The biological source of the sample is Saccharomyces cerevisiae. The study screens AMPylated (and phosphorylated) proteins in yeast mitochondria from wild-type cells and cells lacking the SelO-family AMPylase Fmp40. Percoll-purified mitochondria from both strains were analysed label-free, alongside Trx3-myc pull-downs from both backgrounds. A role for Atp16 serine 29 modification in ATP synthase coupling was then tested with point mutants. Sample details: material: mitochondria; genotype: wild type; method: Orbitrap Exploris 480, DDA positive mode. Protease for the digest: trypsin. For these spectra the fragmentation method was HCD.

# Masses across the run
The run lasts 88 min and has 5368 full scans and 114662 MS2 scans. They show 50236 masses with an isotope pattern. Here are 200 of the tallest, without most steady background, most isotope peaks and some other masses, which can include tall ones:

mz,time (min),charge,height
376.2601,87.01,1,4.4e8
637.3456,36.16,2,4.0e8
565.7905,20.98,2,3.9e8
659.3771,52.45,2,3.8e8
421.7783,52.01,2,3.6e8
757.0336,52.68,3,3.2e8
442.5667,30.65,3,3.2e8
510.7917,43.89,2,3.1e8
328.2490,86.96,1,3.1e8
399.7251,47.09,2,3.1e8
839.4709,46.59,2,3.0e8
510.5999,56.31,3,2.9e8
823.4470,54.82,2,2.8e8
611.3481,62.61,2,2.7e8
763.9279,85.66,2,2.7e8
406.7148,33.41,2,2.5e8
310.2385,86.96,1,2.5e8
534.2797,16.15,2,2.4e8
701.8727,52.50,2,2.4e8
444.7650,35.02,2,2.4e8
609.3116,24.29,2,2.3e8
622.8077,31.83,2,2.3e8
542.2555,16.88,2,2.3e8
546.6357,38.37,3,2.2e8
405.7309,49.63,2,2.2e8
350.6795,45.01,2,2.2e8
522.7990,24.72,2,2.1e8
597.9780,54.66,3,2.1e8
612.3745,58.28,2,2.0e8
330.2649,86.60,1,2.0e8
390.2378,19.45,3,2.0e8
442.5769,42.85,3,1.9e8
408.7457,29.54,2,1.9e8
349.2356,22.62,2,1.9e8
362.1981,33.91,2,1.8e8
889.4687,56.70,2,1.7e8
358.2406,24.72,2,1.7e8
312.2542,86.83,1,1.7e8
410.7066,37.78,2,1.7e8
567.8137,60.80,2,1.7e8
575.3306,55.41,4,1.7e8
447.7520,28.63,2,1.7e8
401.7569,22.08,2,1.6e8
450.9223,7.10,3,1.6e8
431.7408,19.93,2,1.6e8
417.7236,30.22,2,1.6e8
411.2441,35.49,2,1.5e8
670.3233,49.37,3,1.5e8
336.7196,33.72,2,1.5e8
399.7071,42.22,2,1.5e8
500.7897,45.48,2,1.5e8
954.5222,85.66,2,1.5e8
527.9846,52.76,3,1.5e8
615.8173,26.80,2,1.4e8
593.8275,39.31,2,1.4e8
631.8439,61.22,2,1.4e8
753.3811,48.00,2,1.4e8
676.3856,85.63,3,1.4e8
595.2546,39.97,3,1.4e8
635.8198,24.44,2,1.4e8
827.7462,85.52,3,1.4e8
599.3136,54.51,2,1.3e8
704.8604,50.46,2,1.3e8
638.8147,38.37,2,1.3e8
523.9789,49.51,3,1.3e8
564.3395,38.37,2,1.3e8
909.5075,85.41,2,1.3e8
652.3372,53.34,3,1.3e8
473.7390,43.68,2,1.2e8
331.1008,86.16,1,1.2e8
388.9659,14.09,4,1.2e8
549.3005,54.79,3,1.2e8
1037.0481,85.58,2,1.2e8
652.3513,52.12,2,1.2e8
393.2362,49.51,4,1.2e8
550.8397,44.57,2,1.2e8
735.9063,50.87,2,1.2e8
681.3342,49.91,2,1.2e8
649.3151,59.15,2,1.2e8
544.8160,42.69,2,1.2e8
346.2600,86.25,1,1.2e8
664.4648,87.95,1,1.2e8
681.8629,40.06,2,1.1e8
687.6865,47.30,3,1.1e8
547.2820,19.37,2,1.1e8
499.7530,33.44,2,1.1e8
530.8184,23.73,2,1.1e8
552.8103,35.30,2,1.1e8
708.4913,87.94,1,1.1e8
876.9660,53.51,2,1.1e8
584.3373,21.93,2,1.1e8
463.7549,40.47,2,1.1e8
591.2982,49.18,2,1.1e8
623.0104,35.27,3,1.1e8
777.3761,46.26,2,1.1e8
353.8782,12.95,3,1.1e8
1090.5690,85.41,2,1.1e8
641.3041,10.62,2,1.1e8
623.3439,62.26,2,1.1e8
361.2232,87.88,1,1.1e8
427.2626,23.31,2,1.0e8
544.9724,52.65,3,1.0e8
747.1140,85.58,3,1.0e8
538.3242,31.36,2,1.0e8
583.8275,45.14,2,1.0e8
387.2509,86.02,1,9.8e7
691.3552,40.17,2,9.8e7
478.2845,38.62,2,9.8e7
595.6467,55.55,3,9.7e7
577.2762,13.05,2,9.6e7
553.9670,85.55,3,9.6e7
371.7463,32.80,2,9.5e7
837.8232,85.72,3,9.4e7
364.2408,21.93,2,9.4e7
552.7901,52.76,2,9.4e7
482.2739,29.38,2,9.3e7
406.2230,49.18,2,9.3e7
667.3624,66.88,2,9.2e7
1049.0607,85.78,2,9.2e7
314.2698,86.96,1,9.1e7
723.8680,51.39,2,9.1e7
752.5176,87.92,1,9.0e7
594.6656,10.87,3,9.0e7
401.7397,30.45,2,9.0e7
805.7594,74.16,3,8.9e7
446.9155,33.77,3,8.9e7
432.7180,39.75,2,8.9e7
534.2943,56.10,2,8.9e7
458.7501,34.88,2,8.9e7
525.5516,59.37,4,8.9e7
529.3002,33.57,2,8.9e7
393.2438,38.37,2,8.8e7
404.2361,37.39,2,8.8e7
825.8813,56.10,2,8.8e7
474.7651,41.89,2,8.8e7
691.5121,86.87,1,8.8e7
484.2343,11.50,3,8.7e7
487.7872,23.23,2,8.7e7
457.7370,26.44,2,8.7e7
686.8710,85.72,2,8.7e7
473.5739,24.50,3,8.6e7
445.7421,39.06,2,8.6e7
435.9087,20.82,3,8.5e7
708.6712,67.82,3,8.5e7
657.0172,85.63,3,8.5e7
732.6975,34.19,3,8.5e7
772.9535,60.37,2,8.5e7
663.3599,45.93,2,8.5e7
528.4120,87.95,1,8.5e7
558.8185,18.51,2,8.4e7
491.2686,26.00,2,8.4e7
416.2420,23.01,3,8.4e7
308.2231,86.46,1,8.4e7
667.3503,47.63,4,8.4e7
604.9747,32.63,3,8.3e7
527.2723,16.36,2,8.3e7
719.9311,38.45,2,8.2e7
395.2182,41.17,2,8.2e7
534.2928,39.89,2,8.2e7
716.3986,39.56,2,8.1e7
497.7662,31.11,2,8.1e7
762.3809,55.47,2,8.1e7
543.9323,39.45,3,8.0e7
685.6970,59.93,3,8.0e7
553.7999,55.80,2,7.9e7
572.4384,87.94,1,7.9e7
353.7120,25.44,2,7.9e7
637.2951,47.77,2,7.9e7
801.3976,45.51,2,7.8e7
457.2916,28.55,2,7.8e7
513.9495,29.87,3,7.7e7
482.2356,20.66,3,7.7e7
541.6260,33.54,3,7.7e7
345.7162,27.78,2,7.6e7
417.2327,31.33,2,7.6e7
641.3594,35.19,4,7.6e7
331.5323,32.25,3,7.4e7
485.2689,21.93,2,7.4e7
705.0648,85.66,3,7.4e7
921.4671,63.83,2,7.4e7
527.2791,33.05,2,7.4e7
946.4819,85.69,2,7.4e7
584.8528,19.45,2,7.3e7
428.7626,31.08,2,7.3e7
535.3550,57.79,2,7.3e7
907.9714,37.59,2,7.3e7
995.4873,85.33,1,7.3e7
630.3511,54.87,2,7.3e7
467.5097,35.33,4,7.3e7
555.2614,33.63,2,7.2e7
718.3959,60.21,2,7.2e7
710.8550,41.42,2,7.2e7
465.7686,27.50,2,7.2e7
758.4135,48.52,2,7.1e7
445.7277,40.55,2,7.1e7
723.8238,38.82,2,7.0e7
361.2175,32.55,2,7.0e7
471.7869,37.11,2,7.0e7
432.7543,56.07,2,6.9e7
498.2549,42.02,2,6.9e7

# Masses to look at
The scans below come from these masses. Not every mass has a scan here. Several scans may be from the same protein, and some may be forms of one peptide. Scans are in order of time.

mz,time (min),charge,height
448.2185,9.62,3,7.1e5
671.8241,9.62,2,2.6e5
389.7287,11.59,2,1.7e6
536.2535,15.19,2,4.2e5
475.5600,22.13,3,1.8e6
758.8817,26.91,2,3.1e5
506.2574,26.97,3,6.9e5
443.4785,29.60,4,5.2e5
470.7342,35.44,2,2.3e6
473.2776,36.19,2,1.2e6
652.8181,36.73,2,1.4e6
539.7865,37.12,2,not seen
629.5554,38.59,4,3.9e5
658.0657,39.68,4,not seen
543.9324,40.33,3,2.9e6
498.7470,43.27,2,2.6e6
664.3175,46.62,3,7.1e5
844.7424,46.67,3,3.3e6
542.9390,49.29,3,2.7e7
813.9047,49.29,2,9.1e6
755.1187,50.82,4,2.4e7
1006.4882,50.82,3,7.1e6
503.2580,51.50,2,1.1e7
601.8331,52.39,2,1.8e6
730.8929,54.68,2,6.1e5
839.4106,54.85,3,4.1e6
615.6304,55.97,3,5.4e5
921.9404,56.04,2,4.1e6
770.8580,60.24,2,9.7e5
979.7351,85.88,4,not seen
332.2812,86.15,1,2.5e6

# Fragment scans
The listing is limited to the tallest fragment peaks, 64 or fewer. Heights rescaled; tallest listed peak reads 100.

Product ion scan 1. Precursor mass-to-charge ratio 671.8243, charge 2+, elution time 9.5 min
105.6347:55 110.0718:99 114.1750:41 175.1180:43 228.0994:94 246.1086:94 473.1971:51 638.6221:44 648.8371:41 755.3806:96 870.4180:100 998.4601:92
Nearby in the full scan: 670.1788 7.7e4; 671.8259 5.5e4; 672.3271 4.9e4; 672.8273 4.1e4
Fragment annotation:
| m/z | ion |
|---|---|
| 175.1180 | y1 |
| 755.3806 | y7 |
| 870.4180 | y8 |
| 998.4601 | y9 |
| 246.1086 | b3 |
| 228.0994 | b3-H2O |
| 110.0718 | imm H |
Proposed peptide: SSAVQDHADSLGR (confidence 90%)

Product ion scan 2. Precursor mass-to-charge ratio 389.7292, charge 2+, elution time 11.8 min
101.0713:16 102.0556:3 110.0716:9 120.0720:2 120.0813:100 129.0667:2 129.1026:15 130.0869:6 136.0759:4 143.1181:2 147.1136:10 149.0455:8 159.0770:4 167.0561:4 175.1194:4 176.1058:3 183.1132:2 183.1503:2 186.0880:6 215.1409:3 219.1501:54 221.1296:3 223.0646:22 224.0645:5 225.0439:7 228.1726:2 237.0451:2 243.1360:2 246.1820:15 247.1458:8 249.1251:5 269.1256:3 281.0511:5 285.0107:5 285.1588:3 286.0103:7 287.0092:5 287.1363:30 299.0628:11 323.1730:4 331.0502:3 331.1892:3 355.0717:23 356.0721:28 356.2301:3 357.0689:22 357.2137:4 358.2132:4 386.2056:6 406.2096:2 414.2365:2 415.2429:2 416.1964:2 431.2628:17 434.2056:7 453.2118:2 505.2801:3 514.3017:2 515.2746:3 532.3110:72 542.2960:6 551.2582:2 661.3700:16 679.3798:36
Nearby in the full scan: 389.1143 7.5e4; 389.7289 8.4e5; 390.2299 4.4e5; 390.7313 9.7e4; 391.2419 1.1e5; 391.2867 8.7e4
Fragment annotation:
| m/z | ion |
|---|---|
| 147.1136 | y1 |
| 246.1820 | y2 |
| 431.2628 | y4 |
| 532.3110 | y5 |
| 679.3798 | y6 |
| 247.1458 | b2 |
| 129.1026 | y1-H2O |
| 130.0869 | y1-NH3 |
| 228.1726 | y2-H2O |
| 356.2301 | y3-H2O |
| 357.2137 | y3-NH3 |
| 414.2365 | y4-NH3 |
| 514.3017 | y5-H2O |
| 661.3700 | y6-H2O |
| 331.1892 | y6-H2O²⁺ |
| 219.1501 | a2 |
| 159.0770 | internal TG |
| 186.0880 | internal GQ |
| 221.1296 | internal FT-CO |
| 249.1251 | internal FT |
| 269.1256 | internal TGQ-H2O |
| 285.1588 | internal GQV |
| 287.1363 | internal TGQ |
| 386.2056 | internal TGQV |
| 434.2056 | internal FTGQ |
| 101.0713 | imm Q |
| 120.0813 | imm F |
Proposed peptide: VFTGQVK (confidence 90%)

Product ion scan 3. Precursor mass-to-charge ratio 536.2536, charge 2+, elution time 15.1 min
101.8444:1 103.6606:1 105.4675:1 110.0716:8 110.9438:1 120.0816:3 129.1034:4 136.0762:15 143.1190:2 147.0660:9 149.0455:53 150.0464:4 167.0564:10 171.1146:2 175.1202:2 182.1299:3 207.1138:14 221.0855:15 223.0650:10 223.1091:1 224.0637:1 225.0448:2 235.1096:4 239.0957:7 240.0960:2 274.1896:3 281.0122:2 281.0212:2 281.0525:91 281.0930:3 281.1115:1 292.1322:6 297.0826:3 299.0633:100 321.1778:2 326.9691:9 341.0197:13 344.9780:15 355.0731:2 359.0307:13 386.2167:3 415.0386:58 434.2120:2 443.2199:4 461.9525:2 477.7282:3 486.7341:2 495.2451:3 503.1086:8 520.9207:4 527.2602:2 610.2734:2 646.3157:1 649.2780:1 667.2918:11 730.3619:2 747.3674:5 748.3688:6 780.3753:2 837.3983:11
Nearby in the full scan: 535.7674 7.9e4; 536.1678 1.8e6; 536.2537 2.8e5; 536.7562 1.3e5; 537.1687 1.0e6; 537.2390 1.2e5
Fragment annotation:
| m/z | ion |
|---|---|
| 321.1778 | y3 |
| 495.2451 | y5 |
| 610.2734 | y6 |
| 667.2918 | y7 |
| 780.3753 | y8 |
| 837.3983 | y9 |
| 235.1096 | b2 |
| 292.1322 | b3 |
| 129.1034 | y1-H2O |
| 649.2780 | y7-H2O |
| 207.1138 | a2 |
| 136.0762 | imm Y |
Proposed peptide: AYGLGN(+0.98)SSSSK (confidence 85%) / another sequence or form (confidence 15%)

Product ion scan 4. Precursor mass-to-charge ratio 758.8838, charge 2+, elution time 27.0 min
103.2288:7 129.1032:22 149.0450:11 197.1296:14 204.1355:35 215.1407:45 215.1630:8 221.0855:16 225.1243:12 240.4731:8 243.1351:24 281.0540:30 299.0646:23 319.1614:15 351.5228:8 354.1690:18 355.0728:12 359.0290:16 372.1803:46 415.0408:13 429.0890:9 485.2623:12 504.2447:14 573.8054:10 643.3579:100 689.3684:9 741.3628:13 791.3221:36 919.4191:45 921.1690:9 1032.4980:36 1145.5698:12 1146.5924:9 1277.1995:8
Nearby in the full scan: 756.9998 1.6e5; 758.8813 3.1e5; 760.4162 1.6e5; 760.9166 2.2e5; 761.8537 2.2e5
Fragment annotation:
| m/z | ion |
|---|---|
| 204.1355 | y2 |
| 319.1614 | y3 |
| 504.2447 | y5 |
| 791.3221 | y8 |
| 919.4191 | y9 |
| 1032.4980 | y10 |
| 1145.5698 | y11 |
| 243.1351 | b2 |
| 372.1803 | b3 |
| 485.2623 | b4 |
| 129.1032 | y1-H2O |
| 225.1243 | b2-H2O |
| 354.1690 | b3-H2O |
| 215.1407 | a2 |
Proposed peptide: EIEILKDGDNADGK (confidence 99%)

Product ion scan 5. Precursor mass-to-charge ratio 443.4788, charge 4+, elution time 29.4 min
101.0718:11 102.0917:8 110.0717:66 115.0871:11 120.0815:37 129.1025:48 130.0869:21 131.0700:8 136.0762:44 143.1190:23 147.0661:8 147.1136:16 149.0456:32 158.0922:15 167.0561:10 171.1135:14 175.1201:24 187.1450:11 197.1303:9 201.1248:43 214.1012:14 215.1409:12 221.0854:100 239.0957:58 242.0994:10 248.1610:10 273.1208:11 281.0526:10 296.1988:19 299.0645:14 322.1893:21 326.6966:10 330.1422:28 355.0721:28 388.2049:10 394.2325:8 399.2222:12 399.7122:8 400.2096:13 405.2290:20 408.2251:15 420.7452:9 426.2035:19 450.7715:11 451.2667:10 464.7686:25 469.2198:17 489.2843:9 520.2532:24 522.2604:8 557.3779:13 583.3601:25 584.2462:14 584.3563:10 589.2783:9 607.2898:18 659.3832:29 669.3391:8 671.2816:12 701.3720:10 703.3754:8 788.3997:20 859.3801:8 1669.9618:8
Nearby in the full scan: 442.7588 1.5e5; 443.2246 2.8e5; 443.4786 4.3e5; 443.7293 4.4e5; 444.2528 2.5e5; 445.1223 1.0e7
Fragment annotation:
| m/z | ion |
|---|---|
| 175.1201 | y1 |
| 322.1893 | y2 |
| 469.2198 | y3 |
| 584.2462 | y4 |
| 671.2816 | y5 |
| 326.6966 | b6²⁺ |
| 408.2251 | b7²⁺ |
| 464.7686 | b8²⁺ |
| 158.0922 | y1-NH3 |
| 405.2290 | y3-CH4SO |
| 520.2532 | y4-CH4SO |
| 607.2898 | y5-CH4SO |
| 399.2222 | b7-H2O²⁺ |
| 399.7122 | b7-NH3²⁺ |
| 110.0717 | imm H |
| 120.0815 | imm F |
| 136.0762 | imm Y |
Proposed peptide: KATIHTYLATSDM(+15.99)FR (confidence 99%)

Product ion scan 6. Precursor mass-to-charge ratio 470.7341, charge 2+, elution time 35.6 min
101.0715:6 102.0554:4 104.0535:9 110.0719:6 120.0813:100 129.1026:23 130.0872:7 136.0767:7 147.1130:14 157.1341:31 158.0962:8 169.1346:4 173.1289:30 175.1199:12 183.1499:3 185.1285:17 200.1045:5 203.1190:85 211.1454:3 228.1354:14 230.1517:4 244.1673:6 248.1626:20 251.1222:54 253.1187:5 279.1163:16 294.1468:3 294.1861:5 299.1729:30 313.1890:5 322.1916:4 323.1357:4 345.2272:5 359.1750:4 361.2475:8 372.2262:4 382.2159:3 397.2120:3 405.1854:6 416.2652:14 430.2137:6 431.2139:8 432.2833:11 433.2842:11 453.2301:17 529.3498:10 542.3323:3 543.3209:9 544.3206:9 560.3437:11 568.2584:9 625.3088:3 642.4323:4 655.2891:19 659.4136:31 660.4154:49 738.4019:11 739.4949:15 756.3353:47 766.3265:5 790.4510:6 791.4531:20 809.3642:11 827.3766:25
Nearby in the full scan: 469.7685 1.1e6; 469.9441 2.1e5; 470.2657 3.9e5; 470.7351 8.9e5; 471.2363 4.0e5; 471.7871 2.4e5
Fragment annotation:
| m/z | ion |
|---|---|
| 175.1199 | y1 |
| 322.1916 | y2 |
| 453.2301 | y3 |
| 568.2584 | y4 |
| 655.2891 | y5 |
| 756.3353 | y6 |
| 827.3766 | y7 |
| 185.1285 | b2 |
| 809.3642 | y7-H2O |
| 405.1854 | y7-H2O²⁺ |
| 157.1341 | a2 |
| 104.0535 | imm M |
| 120.0813 | imm F |
Proposed peptide: LATSDMFR (confidence 99%)

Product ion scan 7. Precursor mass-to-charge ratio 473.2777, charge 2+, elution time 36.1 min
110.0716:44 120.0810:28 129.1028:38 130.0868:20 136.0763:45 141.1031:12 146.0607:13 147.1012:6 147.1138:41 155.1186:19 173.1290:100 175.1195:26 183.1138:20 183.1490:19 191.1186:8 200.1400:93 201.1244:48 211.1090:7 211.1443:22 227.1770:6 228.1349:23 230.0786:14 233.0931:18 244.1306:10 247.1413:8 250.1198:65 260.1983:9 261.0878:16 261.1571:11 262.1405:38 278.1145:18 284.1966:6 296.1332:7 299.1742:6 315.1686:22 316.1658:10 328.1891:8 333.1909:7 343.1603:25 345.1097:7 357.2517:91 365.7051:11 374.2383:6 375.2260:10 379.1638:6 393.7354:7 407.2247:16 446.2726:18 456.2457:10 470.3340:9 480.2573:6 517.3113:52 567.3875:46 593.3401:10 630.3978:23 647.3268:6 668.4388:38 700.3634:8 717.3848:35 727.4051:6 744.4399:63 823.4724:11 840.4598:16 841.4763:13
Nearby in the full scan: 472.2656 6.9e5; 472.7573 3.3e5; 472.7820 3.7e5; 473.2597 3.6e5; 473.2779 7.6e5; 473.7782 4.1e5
Fragment annotation:
| m/z | ion |
|---|---|
| 147.1138 | y1 |
| 260.1983 | y2 |
| 357.2517 | y3 |
| 470.3340 | y4 |
| 567.3875 | y5 |
| 284.1966 | y5²⁺ |
| 668.4388 | y6 |
| 278.1145 | b2 |
| 379.1638 | b3 |
| 129.1028 | y1-H2O |
| 130.0868 | y1-NH3 |
| 261.0878 | b2-NH3 |
| 250.1198 | a2 |
| 136.0763 | imm Y |
Proposed peptide: NYTPLPLK (confidence 99%)
Probably co-isolated: SINLAISAR [z=2] - y1 175.1195, b2 201.1244, b3 315.1686, y3 333.1909, y4 446.2726, y5 517.3113, y6 630.3978, y7 744.4399

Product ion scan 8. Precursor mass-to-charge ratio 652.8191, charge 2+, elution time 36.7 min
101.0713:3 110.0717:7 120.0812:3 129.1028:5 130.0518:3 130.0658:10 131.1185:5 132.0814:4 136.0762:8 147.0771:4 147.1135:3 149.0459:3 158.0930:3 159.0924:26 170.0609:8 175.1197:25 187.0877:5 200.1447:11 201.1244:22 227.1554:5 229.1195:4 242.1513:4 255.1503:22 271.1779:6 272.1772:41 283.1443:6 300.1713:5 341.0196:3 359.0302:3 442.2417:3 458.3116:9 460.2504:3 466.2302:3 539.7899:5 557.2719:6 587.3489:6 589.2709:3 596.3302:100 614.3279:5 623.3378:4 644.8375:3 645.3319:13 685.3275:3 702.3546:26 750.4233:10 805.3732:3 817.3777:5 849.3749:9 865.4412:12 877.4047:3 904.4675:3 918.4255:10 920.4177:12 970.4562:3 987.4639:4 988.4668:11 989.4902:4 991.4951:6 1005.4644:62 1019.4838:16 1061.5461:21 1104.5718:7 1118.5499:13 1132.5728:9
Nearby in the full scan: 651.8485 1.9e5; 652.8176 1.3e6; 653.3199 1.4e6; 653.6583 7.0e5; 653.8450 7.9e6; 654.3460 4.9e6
Fragment annotation:
| m/z | ion |
|---|---|
| 147.0771 | y1 |
| 589.2709 | y5 |
| 702.3546 | y6 |
| 817.3777 | y7 |
| 918.4255 | y8 |
| 1005.4644 | y9 |
| 1118.5499 | y10 |
| 300.1713 | b2 |
| 130.0518 | y1-NH3 |
| 685.3275 | y6-NH3 |
| 970.4562 | b8-NH3 |
| 272.1772 | a2 |
| 442.2417 | internal LRDG |
| 101.0713 | imm Q |
| 159.0924 | imm W |
Proposed peptide: WLSTDLRDGNQ (confidence 99%)

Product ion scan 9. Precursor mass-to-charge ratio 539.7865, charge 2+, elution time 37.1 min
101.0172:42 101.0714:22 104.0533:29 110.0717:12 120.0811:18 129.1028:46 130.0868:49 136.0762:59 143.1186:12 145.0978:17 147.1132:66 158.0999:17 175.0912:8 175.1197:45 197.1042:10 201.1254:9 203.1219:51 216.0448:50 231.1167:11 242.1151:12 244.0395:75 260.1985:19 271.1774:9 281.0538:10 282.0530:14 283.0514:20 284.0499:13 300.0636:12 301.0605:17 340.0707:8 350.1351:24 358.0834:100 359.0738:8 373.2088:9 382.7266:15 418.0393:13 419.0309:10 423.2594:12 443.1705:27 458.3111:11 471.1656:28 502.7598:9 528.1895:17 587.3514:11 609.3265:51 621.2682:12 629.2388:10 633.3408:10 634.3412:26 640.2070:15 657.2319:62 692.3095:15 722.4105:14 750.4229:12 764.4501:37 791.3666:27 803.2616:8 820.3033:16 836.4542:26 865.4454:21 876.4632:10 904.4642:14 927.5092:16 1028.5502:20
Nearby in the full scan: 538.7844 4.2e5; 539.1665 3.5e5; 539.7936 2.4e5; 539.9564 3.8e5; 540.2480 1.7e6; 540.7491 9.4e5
Fragment annotation:
| m/z | ion |
|---|---|
| 175.1197 | y1 |
| 458.3111 | y4 |
| 587.3514 | y5 |
| 750.4229 | y6 |
| 865.4454 | y7 |
| 621.2682 | b5 |
| 692.3095 | b6 |
| 791.3666 | b7 |
| 904.4642 | b8 |
| 271.1774 | y2-NH3 |
| 502.7598 | y8-NH3²⁺ |
| 197.1042 | b2-NH3 |
| 876.4632 | a8 |
| 136.0762 | imm Y |
Proposed peptide: GRDYEAVIR (confidence 99%)

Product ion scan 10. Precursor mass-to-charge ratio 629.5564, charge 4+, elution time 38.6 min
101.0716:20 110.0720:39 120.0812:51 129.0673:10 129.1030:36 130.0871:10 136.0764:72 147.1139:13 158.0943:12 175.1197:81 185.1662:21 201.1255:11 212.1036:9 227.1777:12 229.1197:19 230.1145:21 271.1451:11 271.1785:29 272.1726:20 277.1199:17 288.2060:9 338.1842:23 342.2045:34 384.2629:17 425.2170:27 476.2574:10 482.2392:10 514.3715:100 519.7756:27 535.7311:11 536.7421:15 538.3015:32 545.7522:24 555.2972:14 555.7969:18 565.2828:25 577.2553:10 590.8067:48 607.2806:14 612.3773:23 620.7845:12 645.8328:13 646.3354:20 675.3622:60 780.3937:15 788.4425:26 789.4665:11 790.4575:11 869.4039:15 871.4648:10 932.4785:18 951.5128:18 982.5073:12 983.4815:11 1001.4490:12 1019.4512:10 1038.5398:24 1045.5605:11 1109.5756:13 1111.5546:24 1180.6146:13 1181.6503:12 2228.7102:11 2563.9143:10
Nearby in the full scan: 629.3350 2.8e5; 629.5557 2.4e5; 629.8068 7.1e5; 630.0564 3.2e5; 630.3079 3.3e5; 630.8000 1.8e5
Fragment annotation:
| m/z | ion |
|---|---|
| 175.1197 | y1 |
| 338.1842 | y2 |
| 425.2170 | y3 |
| 538.3015 | y4 |
| 675.3622 | y5 |
| 788.4425 | y6 |
| 951.5128 | y7 |
| 476.2574 | y7²⁺ |
| 1038.5398 | y8 |
| 519.7756 | y8²⁺ |
| 1109.5756 | y9 |
| 555.2972 | y9²⁺ |
| 1180.6146 | y10 |
| 590.8067 | y10²⁺ |
| 1019.4512 | b10 |
| 158.0943 | y1-NH3 |
| 645.8328 | y11-H2O²⁺ |
| 646.3354 | y11-NH3²⁺ |
| 1001.4490 | b10-H2O |
| 201.1255 | internal SL |
| 212.1036 | internal TQ-H2O |
| 230.1145 | internal TQ |
| 101.0716 | imm Q |
| 110.0720 | imm H |
| 136.0764 | imm Y |
| 555.7969 | y9²⁺ iso1 |
Proposed peptide: YTEHSLGSGSSTQAASYIHLSYR (confidence 99%)

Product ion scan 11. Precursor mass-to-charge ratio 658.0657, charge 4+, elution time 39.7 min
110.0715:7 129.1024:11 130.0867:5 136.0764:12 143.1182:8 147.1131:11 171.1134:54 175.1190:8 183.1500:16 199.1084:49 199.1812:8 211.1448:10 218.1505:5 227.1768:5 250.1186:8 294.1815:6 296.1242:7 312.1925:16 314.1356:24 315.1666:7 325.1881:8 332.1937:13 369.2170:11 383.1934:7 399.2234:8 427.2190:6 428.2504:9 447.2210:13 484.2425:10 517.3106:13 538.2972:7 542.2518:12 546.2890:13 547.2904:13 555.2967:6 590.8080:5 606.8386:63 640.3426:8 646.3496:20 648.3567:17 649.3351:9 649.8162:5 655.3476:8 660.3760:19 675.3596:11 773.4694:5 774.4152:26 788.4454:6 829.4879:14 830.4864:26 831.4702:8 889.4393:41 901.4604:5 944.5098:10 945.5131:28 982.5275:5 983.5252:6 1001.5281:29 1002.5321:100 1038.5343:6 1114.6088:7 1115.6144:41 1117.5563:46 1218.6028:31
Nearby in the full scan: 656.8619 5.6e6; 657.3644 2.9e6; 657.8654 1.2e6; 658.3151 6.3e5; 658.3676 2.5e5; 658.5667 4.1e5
Relative to scan 10, this peptide measures about 114.04 Da heavier. Recurring here: scan 10's y1, y4, y5, y6, y8, y9²⁺ and y10²⁺.
Fragment annotation:
| m/z | ion |
|---|---|
| 175.1190 | y1 |
| 538.2972 | y4 |
| 675.3596 | y5 |
| 788.4454 | y6 |
| 1038.5343 | y8 |
| 555.2967 | y9²⁺ |
| 590.8080 | y10²⁺ |
| 546.2890 | y9-H2O²⁺ |
| 314.1356 | b5-H2O²⁺ |
| 250.1186 | a2 |
| 110.0715 | imm H |
| 136.0764 | imm Y |
Proposed peptide: NYTEHSLGSGSSTQAASYIHLSYR (confidence 90%)

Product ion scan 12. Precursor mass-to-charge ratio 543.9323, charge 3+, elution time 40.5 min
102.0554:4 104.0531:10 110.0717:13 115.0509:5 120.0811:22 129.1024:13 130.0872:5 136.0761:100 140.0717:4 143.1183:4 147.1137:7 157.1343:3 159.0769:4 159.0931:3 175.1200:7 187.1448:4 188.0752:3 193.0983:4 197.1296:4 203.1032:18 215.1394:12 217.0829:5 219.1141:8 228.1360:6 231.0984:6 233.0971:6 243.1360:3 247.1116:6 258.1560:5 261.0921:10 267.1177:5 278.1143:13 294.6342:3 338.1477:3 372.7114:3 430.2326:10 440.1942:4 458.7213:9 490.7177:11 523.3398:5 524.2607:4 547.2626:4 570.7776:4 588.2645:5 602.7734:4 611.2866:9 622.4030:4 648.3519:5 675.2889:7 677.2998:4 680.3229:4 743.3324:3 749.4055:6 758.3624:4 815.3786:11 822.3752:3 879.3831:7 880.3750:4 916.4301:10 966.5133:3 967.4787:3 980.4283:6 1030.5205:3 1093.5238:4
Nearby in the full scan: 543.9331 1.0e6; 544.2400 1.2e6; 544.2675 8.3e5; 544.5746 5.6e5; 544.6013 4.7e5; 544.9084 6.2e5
Fragment annotation:
| m/z | ion |
|---|---|
| 147.1137 | y1 |
| 758.3624 | y6 |
| 815.3786 | y7 |
| 916.4301 | y8 |
| 458.7213 | y8²⁺ |
| 129.1024 | y1-H2O |
| 130.0872 | y1-NH3 |
| 104.0531 | imm M |
| 120.0811 | imm F |
| 136.0761 | imm Y |
Proposed peptide: (-17.03)-QFDNLLTGPM(+15.99)FGYK (confidence 90%)
Probably co-isolated: GGYMELTGFSHEM(+15.99)R [z=3] - b2 115.0509, y1 175.1200, b3 278.1143, y4 588.2645, y5 675.2889, y7 879.3831, y8 980.4283, y9 1093.5238

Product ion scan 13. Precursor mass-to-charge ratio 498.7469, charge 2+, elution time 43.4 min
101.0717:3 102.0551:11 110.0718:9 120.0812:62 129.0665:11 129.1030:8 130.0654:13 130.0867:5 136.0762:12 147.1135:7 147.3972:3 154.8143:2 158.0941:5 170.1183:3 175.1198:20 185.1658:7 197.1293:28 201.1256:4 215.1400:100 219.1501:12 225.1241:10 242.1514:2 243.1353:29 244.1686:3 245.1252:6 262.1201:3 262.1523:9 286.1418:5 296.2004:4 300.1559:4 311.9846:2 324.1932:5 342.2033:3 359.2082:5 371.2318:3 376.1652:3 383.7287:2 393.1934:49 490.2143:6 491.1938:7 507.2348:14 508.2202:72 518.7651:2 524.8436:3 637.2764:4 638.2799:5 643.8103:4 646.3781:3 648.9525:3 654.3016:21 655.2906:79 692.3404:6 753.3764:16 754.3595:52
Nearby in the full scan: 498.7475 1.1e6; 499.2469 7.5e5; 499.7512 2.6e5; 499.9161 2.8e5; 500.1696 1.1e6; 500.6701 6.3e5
Fragment annotation:
| m/z | ion |
|---|---|
| 175.1198 | y1 |
| 262.1523 | y2 |
| 393.1934 | y3 |
| 508.2202 | y4 |
| 655.2906 | y5 |
| 754.3595 | y6 |
| 243.1353 | b2 |
| 342.2033 | b3 |
| 158.0941 | y1-NH3 |
| 245.1252 | y2-NH3 |
| 376.1652 | y3-NH3 |
| 490.2143 | y4-H2O |
| 491.1938 | y4-NH3 |
| 637.2764 | y5-H2O |
| 225.1241 | b2-H2O |
| 324.1932 | b3-H2O |
| 102.0551 | a1 |
| 215.1400 | a2 |
| 120.0812 | imm F |
Proposed peptide: EIVFN(+0.98)MSR (confidence 99%)

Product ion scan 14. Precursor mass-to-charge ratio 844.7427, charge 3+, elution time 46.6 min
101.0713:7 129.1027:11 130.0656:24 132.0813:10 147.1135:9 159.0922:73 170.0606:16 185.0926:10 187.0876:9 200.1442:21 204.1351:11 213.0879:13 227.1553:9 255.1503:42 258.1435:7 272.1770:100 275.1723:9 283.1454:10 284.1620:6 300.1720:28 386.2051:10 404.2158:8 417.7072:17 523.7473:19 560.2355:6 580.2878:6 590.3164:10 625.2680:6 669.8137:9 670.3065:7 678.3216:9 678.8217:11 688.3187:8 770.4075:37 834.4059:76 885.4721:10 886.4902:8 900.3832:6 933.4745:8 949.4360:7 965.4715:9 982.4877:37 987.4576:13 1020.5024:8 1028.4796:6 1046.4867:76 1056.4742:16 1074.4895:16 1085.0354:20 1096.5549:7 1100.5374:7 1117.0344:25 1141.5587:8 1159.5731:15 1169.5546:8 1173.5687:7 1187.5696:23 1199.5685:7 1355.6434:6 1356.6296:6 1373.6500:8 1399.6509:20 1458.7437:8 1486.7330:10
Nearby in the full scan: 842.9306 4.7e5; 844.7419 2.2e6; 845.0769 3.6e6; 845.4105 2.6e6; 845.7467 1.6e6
Fragment annotation:
| m/z | ion |
|---|---|
| 147.1135 | y1 |
| 275.1723 | y2 |
| 404.2158 | y3 |
| 590.3164 | y5 |
| 834.4059 | y7 |
| 417.7072 | y7²⁺ |
| 949.4360 | y8 |
| 1046.4867 | y9 |
| 523.7473 | y9²⁺ |
| 1159.5731 | y10 |
| 580.2878 | y10²⁺ |
| 965.4715 | y17²⁺ |
| 1117.0344 | y20²⁺ |
| 1173.5687 | y21²⁺ |
| 300.1720 | b2 |
| 1373.6500 | b12 |
| 1486.7330 | b13 |
| 129.1027 | y1-H2O |
| 258.1435 | y2-NH3 |
| 386.2051 | y3-H2O |
| 770.4075 | y7-CH4SO |
| 982.4877 | y9-CH4SO |
| 1028.4796 | y9-H2O |
| 1141.5587 | y10-H2O |
| 933.4745 | y17-CH4SO²⁺ |
| 1085.0354 | y20-CH4SO²⁺ |
| 1355.6434 | b12-H2O |
| 1356.6296 | b12-NH3 |
| 678.3216 | b12-H2O²⁺ |
| 678.8217 | b12-NH3²⁺ |
| 272.1770 | a2 |
| 1458.7437 | a13 |
| 185.0926 | internal PD-CO |
| 213.0879 | internal PD |
| 101.0713 | imm Q |
| 159.0922 | imm W |
Proposed peptide: WLSTDLRDGNQSLPDPM(+15.99)SVEQK (confidence 99%)

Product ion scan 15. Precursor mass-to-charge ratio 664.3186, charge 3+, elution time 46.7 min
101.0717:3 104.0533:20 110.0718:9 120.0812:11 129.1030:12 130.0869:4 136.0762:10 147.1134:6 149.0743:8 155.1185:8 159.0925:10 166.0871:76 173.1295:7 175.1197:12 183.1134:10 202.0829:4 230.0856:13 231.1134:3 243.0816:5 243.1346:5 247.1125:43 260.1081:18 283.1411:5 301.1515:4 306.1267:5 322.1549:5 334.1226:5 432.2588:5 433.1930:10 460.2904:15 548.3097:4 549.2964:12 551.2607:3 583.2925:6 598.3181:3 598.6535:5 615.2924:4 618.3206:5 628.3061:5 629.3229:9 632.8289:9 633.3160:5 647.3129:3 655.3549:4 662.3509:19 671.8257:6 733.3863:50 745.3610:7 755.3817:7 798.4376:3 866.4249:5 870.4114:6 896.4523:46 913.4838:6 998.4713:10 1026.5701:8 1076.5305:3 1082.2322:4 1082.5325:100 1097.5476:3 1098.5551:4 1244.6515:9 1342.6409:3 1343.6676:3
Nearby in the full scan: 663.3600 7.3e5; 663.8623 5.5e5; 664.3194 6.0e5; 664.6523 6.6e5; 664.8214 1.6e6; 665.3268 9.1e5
Compared with scan 1, the neutral mass is about 648.30 Da heavier. Shared peaks include that scan's y1, y7, y8 and y9.
Fragment annotation:
| m/z | ion |
|---|---|
| 175.1197 | y1 |
| 432.2588 | y4 |
| 618.3206 | y6 |
| 755.3817 | y7 |
| 870.4114 | y8 |
| 998.4713 | y9 |
| 1097.5476 | y10 |
| 628.3061 | y12²⁺ |
| 1342.6409 | y13 |
| 671.8257 | y13²⁺ |
| 745.3610 | y14²⁺ |
| 866.4249 | y16²⁺ |
| 260.1081 | b2 |
| 301.1515 | y6-NH3²⁺ |
| 243.0816 | b2-NH3 |
| 101.0717 | imm Q |
| 104.0533 | imm M |
| 110.0718 | imm H |
| 120.0812 | imm F |
| 1098.5551 | y10 iso1 |
Proposed peptide: MQIEFSSAVQDHADSLGR (confidence 99%)

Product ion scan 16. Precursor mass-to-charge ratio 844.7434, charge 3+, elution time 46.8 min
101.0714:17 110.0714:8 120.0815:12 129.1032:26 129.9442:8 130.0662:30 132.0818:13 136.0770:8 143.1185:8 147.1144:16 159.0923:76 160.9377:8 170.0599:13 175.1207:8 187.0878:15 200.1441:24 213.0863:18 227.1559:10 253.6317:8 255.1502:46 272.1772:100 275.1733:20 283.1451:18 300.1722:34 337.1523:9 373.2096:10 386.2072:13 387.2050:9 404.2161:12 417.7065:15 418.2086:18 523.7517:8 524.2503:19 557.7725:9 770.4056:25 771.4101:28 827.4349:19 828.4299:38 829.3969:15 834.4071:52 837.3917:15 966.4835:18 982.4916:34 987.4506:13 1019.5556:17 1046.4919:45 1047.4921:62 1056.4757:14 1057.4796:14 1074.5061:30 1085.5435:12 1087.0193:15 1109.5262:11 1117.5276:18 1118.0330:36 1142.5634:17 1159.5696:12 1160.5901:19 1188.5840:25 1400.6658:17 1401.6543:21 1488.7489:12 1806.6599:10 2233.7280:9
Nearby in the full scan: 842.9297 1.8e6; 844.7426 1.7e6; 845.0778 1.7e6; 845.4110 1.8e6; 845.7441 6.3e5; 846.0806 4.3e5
The same precursor as scan 14 and at about the same time. Recurring here: scan 14's y1, y2, y3, y7, y7²⁺, y9, y9²⁺ and y10.
Fragment annotation:
| m/z | ion |
|---|---|
| 147.1144 | y1 |
| 275.1733 | y2 |
| 404.2161 | y3 |
| 834.4071 | y7 |
| 417.7065 | y7²⁺ |
| 1046.4919 | y9 |
| 523.7517 | y9²⁺ |
| 1159.5696 | y10 |
| 300.1722 | b2 |
| 387.2050 | b3 |
| 129.1032 | y1-H2O |
| 386.2072 | y3-H2O |
| 770.4056 | y7-CH4SO |
| 982.4916 | y9-CH4SO |
| 272.1772 | a2 |
| 101.0714 | imm Q |
| 159.0923 | imm W |
Proposed peptide: WLSTDLRDGNQSLPDPM(+15.99)SVEQK (confidence 90%)

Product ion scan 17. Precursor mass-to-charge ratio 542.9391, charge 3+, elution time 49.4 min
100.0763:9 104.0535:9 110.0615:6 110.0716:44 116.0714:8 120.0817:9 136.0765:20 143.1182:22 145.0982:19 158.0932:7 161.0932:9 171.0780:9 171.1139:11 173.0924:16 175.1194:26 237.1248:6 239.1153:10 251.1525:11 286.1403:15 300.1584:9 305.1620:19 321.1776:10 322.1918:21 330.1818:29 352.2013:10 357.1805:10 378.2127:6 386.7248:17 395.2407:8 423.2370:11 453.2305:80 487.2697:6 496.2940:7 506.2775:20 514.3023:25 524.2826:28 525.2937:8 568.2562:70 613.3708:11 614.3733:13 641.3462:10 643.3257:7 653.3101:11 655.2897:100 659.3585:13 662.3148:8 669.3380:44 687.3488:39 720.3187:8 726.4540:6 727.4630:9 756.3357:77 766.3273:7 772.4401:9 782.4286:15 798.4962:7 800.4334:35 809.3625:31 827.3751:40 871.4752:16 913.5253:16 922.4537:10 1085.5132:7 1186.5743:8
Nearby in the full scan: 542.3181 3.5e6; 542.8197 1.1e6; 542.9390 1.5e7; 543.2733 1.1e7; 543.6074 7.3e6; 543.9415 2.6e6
Relative to scan 6, this peptide measures about 686.34 Da heavier. Shared peaks include that scan's y1, y2, y3, y4, y5, y6 and y7. Moved by the same mass: that scan's b2 to 871.4752 (b8 here).
Fragment annotation:
| m/z | ion |
|---|---|
| 175.1194 | y1 |
| 322.1918 | y2 |
| 453.2305 | y3 |
| 568.2562 | y4 |
| 655.2897 | y5 |
| 756.3357 | y6 |
| 827.3751 | y7 |
| 173.0924 | b2 |
| 423.2370 | b4 |
| 524.2826 | b5 |
| 687.3488 | b6 |
| 800.4334 | b7 |
| 871.4752 | b8 |
| 653.3101 | b12²⁺ |
| 158.0932 | y1-NH3 |
| 305.1620 | y2-NH3 |
| 809.3625 | y7-H2O |
| 922.4537 | y8-H2O |
| 1085.5132 | y9-H2O |
| 662.3148 | y11-H2O²⁺ |
| 506.2775 | b5-H2O |
| 669.3380 | b6-H2O |
| 782.4286 | b7-H2O |
| 145.0982 | a2 |
| 395.2407 | a4 |
| 659.3585 | a6 |
| 772.4401 | a7 |
| 239.1153 | internal HT |
| 251.1525 | internal IH |
| 352.2013 | internal TIH |
| 104.0535 | imm M |
| 110.0716 | imm H |
| 120.0817 | imm F |
| 136.0765 | imm Y |
Proposed peptide: ATIHTYLATSDMFR (confidence 99%)

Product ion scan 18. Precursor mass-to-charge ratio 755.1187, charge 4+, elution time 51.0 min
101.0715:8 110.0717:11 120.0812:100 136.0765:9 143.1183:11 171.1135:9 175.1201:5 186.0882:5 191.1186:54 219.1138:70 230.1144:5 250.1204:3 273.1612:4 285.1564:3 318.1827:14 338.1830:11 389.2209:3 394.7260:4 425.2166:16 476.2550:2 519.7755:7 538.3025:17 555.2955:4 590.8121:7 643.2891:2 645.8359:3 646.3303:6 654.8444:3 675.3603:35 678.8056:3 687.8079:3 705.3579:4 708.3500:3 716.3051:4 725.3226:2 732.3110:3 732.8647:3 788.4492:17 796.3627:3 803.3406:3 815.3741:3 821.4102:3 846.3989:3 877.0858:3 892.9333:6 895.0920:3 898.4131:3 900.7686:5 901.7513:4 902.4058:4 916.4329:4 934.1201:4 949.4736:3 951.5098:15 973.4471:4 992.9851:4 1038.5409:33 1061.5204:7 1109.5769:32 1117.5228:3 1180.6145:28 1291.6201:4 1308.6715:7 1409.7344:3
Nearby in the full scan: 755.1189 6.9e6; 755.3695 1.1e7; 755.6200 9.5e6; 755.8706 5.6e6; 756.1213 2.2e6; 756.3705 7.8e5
Relative to scan 11, the neutral mass is about 388.21 Da heavier. Recurring here: that scan's y1, y4, y5, y6, y8, y9²⁺ and y10²⁺.
Fragment annotation:
| m/z | ion |
|---|---|
| 175.1201 | y1 |
| 338.1830 | y2 |
| 425.2166 | y3 |
| 538.3025 | y4 |
| 675.3603 | y5 |
| 788.4492 | y6 |
| 394.7260 | y6²⁺ |
| 951.5098 | y7 |
| 476.2550 | y7²⁺ |
| 1038.5409 | y8 |
| 519.7755 | y8²⁺ |
| 1109.5769 | y9 |
| 555.2955 | y9²⁺ |
| 1180.6145 | y10 |
| 590.8121 | y10²⁺ |
| 1308.6715 | y11 |
| 654.8444 | y11²⁺ |
| 1409.7344 | y12 |
| 705.3579 | y12²⁺ |
| 892.9333 | y17²⁺ |
| 949.4736 | y18²⁺ |
| 992.9851 | y19²⁺ |
| 1061.5204 | y20²⁺ |
| 877.0858 | y24³⁺ |
| 900.7686 | y25³⁺ |
| 219.1138 | b2 |
| 318.1827 | b3 |
| 389.2209 | b4 |
| 645.8359 | y11-H2O²⁺ |
| 646.3303 | y11-NH3²⁺ |
| 1117.5228 | y21-NH3²⁺ |
| 796.3627 | b16-NH3²⁺ |
| 846.3989 | b17-H2O²⁺ |
| 191.1186 | a2 |
| 143.1183 | internal AV-CO |
| 171.1135 | internal AV |
| 186.0882 | internal AN |
| 230.1144 | internal TQ |
| 285.1564 | internal VAN |
| 101.0715 | imm Q |
| 110.0717 | imm H |
| 120.0812 | imm F |
| 136.0765 | imm Y |
Proposed peptide: FAVANYTEHSLGSGSSTQAASYIHLSYR (confidence 99%)

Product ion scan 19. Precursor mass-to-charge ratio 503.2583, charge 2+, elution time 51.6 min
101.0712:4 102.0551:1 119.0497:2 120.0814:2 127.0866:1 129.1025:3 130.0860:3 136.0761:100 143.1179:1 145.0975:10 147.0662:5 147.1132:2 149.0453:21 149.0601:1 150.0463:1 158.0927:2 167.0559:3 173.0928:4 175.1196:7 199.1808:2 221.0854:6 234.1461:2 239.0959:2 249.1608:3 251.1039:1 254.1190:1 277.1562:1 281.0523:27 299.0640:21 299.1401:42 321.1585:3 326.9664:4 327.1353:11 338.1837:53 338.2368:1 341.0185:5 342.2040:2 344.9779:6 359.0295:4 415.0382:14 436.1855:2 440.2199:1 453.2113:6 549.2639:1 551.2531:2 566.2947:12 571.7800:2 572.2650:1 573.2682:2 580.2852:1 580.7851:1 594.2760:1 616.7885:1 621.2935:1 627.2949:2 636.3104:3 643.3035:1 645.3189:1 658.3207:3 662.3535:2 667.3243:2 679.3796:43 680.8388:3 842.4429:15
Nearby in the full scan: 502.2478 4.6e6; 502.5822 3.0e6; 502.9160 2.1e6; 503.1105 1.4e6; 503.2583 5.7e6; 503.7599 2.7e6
Fragment annotation:
| m/z | ion |
|---|---|
| 175.1196 | y1 |
| 338.1837 | y2 |
| 453.2113 | y3 |
| 566.2947 | y4 |
| 679.3796 | y5 |
| 842.4429 | y6 |
| 327.1353 | b2 |
| 440.2199 | b3 |
| 158.0927 | y1-NH3 |
| 321.1585 | y2-NH3 |
| 436.1855 | y3-NH3 |
| 549.2639 | y4-NH3 |
| 662.3535 | y5-NH3 |
| 299.1401 | a2 |
| 249.1608 | internal YL-CO |
| 277.1562 | internal YL |
| 342.2040 | internal LLD |
| 136.0761 | imm Y |
Proposed peptide: YYLLDYR (confidence 99%)

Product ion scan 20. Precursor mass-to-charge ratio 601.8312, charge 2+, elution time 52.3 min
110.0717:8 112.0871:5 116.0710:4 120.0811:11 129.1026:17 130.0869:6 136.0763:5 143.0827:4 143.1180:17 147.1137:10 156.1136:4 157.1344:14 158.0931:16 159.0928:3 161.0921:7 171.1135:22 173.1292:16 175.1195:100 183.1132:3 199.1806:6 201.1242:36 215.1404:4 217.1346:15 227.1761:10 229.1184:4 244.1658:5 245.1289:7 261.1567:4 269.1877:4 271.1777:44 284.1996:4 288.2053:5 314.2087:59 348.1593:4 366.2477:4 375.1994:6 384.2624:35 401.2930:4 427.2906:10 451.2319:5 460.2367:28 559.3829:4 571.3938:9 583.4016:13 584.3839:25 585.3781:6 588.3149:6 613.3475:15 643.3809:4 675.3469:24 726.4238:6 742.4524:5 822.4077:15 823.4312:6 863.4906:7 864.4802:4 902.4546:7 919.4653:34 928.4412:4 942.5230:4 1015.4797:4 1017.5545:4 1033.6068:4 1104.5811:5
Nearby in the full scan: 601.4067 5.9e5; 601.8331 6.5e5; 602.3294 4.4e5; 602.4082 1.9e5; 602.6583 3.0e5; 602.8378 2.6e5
Fragment annotation:
| m/z | ion |
|---|---|
| 147.1137 | y1 |
| 261.1567 | y2 |
| 375.1994 | y3 |
| 588.3149 | y5 |
| 675.3469 | y6 |
| 822.4077 | y7 |
| 919.4653 | y8 |
| 460.2367 | y8²⁺ |
| 171.1135 | b2 |
| 284.1996 | b3 |
| 129.1026 | y1-H2O |
| 130.0869 | y1-NH3 |
| 451.2319 | y8-H2O²⁺ |
| 143.1180 | a2 |
| 120.0811 | imm F |
Proposed peptide: GLLPFSNVNNK (confidence 99%)

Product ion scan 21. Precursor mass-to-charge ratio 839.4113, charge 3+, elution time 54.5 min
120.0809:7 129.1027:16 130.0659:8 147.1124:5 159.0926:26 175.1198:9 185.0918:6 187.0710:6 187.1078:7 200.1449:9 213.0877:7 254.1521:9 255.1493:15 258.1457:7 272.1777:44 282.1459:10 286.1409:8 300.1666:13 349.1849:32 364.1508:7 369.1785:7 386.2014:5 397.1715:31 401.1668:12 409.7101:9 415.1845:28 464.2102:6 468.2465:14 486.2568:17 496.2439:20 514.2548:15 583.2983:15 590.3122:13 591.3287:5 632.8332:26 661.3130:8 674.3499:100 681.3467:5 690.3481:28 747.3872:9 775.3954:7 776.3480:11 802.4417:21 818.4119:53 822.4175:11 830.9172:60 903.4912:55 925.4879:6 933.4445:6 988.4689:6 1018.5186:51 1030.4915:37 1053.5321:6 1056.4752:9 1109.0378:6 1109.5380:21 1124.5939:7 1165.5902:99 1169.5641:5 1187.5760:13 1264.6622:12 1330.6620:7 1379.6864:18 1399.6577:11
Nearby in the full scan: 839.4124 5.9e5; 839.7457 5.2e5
Compared with scan 14, this peptide measures about 15.99 Da lighter. Recurring here: scan 14's b2, y1 and y5. Shifted by that mass, divided by the ion's charge: scan 14's y7 to 818.4119, y7²⁺ to 409.7101, y8 to 933.4445, y9 to 1030.4915, y20²⁺ to 1109.0378.
Fragment annotation:
| m/z | ion |
|---|---|
| 147.1124 | y1 |
| 590.3122 | y5 |
| 818.4119 | y7 |
| 409.7101 | y7²⁺ |
| 933.4445 | y8 |
| 1030.4915 | y9 |
| 1109.0378 | y20²⁺ |
| 1165.5902 | y21²⁺ |
| 300.1666 | b2 |
| 129.1027 | y1-H2O |
| 258.1457 | y2-NH3 |
| 386.2014 | y3-H2O |
| 486.2568 | y4-NH3 |
| 514.2548 | b9-NH3²⁺ |
| 272.1777 | a2 |
| 159.0926 | imm W |
Proposed peptide: WLSTDLRDGNQSLPDPMSVEQK (confidence 90%)

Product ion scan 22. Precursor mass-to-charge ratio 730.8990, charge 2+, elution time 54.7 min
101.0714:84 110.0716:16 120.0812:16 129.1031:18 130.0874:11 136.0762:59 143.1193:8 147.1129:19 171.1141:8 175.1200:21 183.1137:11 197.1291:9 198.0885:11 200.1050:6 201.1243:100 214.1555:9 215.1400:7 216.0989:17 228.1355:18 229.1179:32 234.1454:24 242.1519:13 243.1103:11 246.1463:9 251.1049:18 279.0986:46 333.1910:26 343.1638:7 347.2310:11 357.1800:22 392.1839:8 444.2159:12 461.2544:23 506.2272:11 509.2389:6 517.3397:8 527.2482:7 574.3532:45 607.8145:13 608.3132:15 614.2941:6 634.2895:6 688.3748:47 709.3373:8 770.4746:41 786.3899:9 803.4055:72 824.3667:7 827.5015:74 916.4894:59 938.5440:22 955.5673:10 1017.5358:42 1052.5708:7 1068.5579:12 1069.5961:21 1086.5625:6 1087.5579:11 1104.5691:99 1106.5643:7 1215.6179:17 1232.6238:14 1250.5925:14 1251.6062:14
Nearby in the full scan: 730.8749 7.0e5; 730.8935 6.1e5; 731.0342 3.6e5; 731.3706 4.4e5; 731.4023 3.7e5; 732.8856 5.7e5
Fragment annotation:
| m/z | ion |
|---|---|
| 147.1129 | y1 |
| 234.1454 | y2 |
| 347.2310 | y3 |
| 517.3397 | y5 |
| 574.3532 | y6 |
| 770.4746 | y8 |
| 827.5015 | y9 |
| 955.5673 | y10 |
| 1069.5961 | y11 |
| 279.0986 | b2 |
| 392.1839 | b3 |
| 506.2272 | b4 |
| 634.2895 | b5 |
| 129.1031 | y1-H2O |
| 130.0874 | y1-NH3 |
| 938.5440 | y10-NH3 |
| 1052.5708 | y11-NH3 |
| 251.1049 | a2 |
| 228.1355 | internal GGL |
| 343.1638 | internal DLN |
| 101.0714 | imm Q |
| 136.0762 | imm Y |
Proposed peptide: YDLNQGPVGGLLSK (confidence 90%)

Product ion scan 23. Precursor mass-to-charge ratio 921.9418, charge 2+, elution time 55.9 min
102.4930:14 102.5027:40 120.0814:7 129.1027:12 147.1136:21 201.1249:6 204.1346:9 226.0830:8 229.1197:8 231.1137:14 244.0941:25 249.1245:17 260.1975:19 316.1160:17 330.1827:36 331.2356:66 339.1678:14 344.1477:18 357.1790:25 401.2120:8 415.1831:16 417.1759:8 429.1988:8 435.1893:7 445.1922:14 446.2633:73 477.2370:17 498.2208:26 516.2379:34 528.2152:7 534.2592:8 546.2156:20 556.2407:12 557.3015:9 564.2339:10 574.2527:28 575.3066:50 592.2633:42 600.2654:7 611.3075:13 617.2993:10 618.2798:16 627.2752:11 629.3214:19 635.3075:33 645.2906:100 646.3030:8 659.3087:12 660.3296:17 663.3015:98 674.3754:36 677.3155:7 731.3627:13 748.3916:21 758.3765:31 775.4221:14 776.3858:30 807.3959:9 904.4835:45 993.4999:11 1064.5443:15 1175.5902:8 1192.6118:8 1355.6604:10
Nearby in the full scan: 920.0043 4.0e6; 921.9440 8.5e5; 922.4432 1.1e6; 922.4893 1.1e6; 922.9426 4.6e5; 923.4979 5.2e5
Fragment annotation:
| m/z | ion |
|---|---|
| 147.1136 | y1 |
| 204.1346 | y2 |
| 660.3296 | y6 |
| 807.3959 | y7 |
| 993.4999 | y9 |
| 1064.5443 | y10 |
| 1192.6118 | y11 |
| 1355.6604 | y12 |
| 244.0941 | b2 |
| 357.1790 | b3 |
| 129.1027 | y1-H2O |
| 1175.5902 | y11-NH3 |
| 226.0830 | b2-H2O |
| 339.1678 | b3-H2O |
| 120.0814 | imm F |
Proposed peptide: ENLMYQASVFNQDVGK (confidence 90%)

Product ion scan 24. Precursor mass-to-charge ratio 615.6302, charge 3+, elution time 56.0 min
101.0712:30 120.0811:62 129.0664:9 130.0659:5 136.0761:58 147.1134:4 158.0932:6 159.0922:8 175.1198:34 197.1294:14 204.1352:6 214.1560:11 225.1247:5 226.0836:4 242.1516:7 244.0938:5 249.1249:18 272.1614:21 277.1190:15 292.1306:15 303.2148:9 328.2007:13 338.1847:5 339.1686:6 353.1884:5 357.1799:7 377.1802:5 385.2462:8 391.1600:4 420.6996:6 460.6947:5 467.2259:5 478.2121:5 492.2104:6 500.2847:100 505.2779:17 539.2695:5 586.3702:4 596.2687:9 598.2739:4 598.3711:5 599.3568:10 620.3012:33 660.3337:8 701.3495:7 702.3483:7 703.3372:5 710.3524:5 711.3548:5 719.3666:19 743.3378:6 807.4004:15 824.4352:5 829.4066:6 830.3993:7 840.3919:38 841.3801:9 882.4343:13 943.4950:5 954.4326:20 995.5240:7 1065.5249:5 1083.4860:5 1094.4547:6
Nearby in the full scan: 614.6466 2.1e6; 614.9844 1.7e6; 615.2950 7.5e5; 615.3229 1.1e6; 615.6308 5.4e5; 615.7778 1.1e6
Fragment annotation:
| m/z | ion |
|---|---|
| 147.1134 | y1 |
| 204.1352 | y2 |
| 660.3337 | y6 |
| 807.4004 | y7 |
| 244.0938 | b2 |
| 357.1799 | b3 |
| 226.0836 | b2-H2O |
| 339.1686 | b3-H2O |
| 101.0712 | imm Q |
| 120.0811 | imm F |
| 136.0761 | imm Y |
Proposed peptide: ENLMYQASVFNQDVGK selected as M+2 (confidence 60%) / ENLMYQ(+0.98)ASVFNQDVGK selected as M+1 (confidence 5%) / another sequence or form (confidence 35%)

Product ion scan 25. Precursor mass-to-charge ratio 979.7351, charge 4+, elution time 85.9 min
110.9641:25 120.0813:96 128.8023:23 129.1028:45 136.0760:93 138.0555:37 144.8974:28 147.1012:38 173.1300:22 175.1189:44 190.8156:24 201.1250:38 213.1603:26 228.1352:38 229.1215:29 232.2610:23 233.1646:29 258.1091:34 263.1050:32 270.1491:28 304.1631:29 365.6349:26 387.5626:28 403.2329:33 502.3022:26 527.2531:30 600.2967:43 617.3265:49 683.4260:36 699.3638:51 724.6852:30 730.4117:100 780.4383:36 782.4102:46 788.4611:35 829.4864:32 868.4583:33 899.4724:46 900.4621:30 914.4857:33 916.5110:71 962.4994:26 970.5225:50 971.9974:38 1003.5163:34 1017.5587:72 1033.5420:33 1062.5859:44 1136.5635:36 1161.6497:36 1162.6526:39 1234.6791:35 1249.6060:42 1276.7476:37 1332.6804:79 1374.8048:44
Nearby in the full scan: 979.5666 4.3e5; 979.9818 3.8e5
Fragment annotation:
| m/z | ion |
|---|---|
| 175.1189 | y1 |
| 304.1631 | y2 |
| 403.2329 | y3 |
| 502.3022 | y4 |
| 617.3265 | y5 |
| 730.4117 | y6 |
| 829.4864 | y7 |
| 916.5110 | y8 |
| 1017.5587 | y9 |
| 1332.6804 | y12 |
| 1003.5163 | y18²⁺ |
| 600.2967 | b6 |
| 699.3638 | b7 |
| 899.4724 | b9 |
| 970.5225 | b10 |
| 1136.5635 | y21-H2O²⁺ |
| 782.4102 | b8-H2O |
| 173.1300 | internal VT-CO |
| 201.1250 | internal VT |
| 213.1603 | internal LV |
| 228.1352 | internal NL |
| 263.1050 | internal DF |
| 120.0813 | imm F |
| 136.0760 | imm Y |
Proposed peptide: TGNVDLVTVAMNM(+15.99)YTQGVSPNLDFSDLTSVLDVVER (confidence 65%) / TGNVDLVTVAM(+15.99)NMYTQGVSPNLDFSDLTSVLDVVER (confidence 25%)

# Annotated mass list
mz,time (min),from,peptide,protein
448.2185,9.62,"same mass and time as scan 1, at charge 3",SSAVQDHADSLGR,LEU4
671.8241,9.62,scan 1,SSAVQDHADSLGR,LEU4
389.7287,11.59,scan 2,VFTGQVK,LEU4
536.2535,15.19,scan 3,AYGLGN(+0.98)SSSSK,MAS2
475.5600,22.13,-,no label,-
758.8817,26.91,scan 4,EIEILKDGDNADGK,CYC2
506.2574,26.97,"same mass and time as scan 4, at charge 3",EIEILKDGDNADGK,CYC2
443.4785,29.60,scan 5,KATIHTYLATSDM(+15.99)FR,LEU4
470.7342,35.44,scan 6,LATSDMFR,LEU4 (or a close relative)
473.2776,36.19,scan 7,NYTPLPLK,CYC2
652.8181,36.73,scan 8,WLSTDLRDGNQ,LEU4 (or a close relative)
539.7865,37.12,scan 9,GRDYEAVIR,LEU4 (or a close relative)
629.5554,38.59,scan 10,YTEHSLGSGSSTQAASYIHLSYR,LEU4
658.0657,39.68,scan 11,NYTEHSLGSGSSTQAASYIHLSYR,LEU4
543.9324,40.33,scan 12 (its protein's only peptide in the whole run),(-17.03)-QFDNLLTGPM(+15.99)FGYK,MGL2 (rests on one peptide)
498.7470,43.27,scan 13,EIVFN(+0.98)MSR,LEU4 (or a close relative)
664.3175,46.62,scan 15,MQIEFSSAVQDHADSLGR,LEU4
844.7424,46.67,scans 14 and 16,WLSTDLRDGNQSLPDPM(+15.99)SVEQK,LEU4
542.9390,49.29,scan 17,ATIHTYLATSDMFR,LEU4 (or a close relative)
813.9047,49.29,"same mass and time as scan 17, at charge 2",ATIHTYLATSDMFR,LEU4 (or a close relative)
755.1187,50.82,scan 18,FAVANYTEHSLGSGSSTQAASYIHLSYR,LEU4
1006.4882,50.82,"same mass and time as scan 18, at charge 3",FAVANYTEHSLGSGSSTQAASYIHLSYR,LEU4
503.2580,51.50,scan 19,YYLLDYR,MAS2
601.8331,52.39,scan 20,GLLPFSNVNNK,CYC2
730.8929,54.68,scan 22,YDLNQGPVGGLLSK,CYC2
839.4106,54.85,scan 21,WLSTDLRDGNQSLPDPMSVEQK,LEU4
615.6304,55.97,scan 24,ENLMYQASVFNQDVGK selected as M+2 (uncertain),"MAS2, if the peptide is right"
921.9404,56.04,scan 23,ENLMYQASVFNQDVGK,MAS2
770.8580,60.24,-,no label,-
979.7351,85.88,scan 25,TGNVDLVTVAMNM(+15.99)YTQGVSPNLDFSDLTSVLDVVER (site uncertain),LEU4
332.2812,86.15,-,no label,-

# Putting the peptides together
- Scans 1, 2, 5, 6, 8, 9, 10, 11, 13, 14, 15, 16, 17, 18, 21 and 25: 14 peptides of 2-isopropylmalate synthase (LEU4, P06208). These scans cover residues 63-84, 150-172, 309-344, 404-412, 438-455, 496-502 and 533-560 of its 619 residues. 5 of the peptides could also come from a close relative.
- Scans 3, 19 and 23: 3 peptides of Mitochondrial-processing peptidase subunit alpha (MAS2, P11914). These scans cover residues 98-113, 185-191 and 462-472 of its 482 residues. Scan 24 may belong here too.
- Scans 4, 7, 20 and 22: 4 peptides of Cytochrome c mitochondrial import factor CYC2 (CYC2, P38909). These scans cover residues 119-126, 133-146, 307-317 and 341-354 of its 366 residues.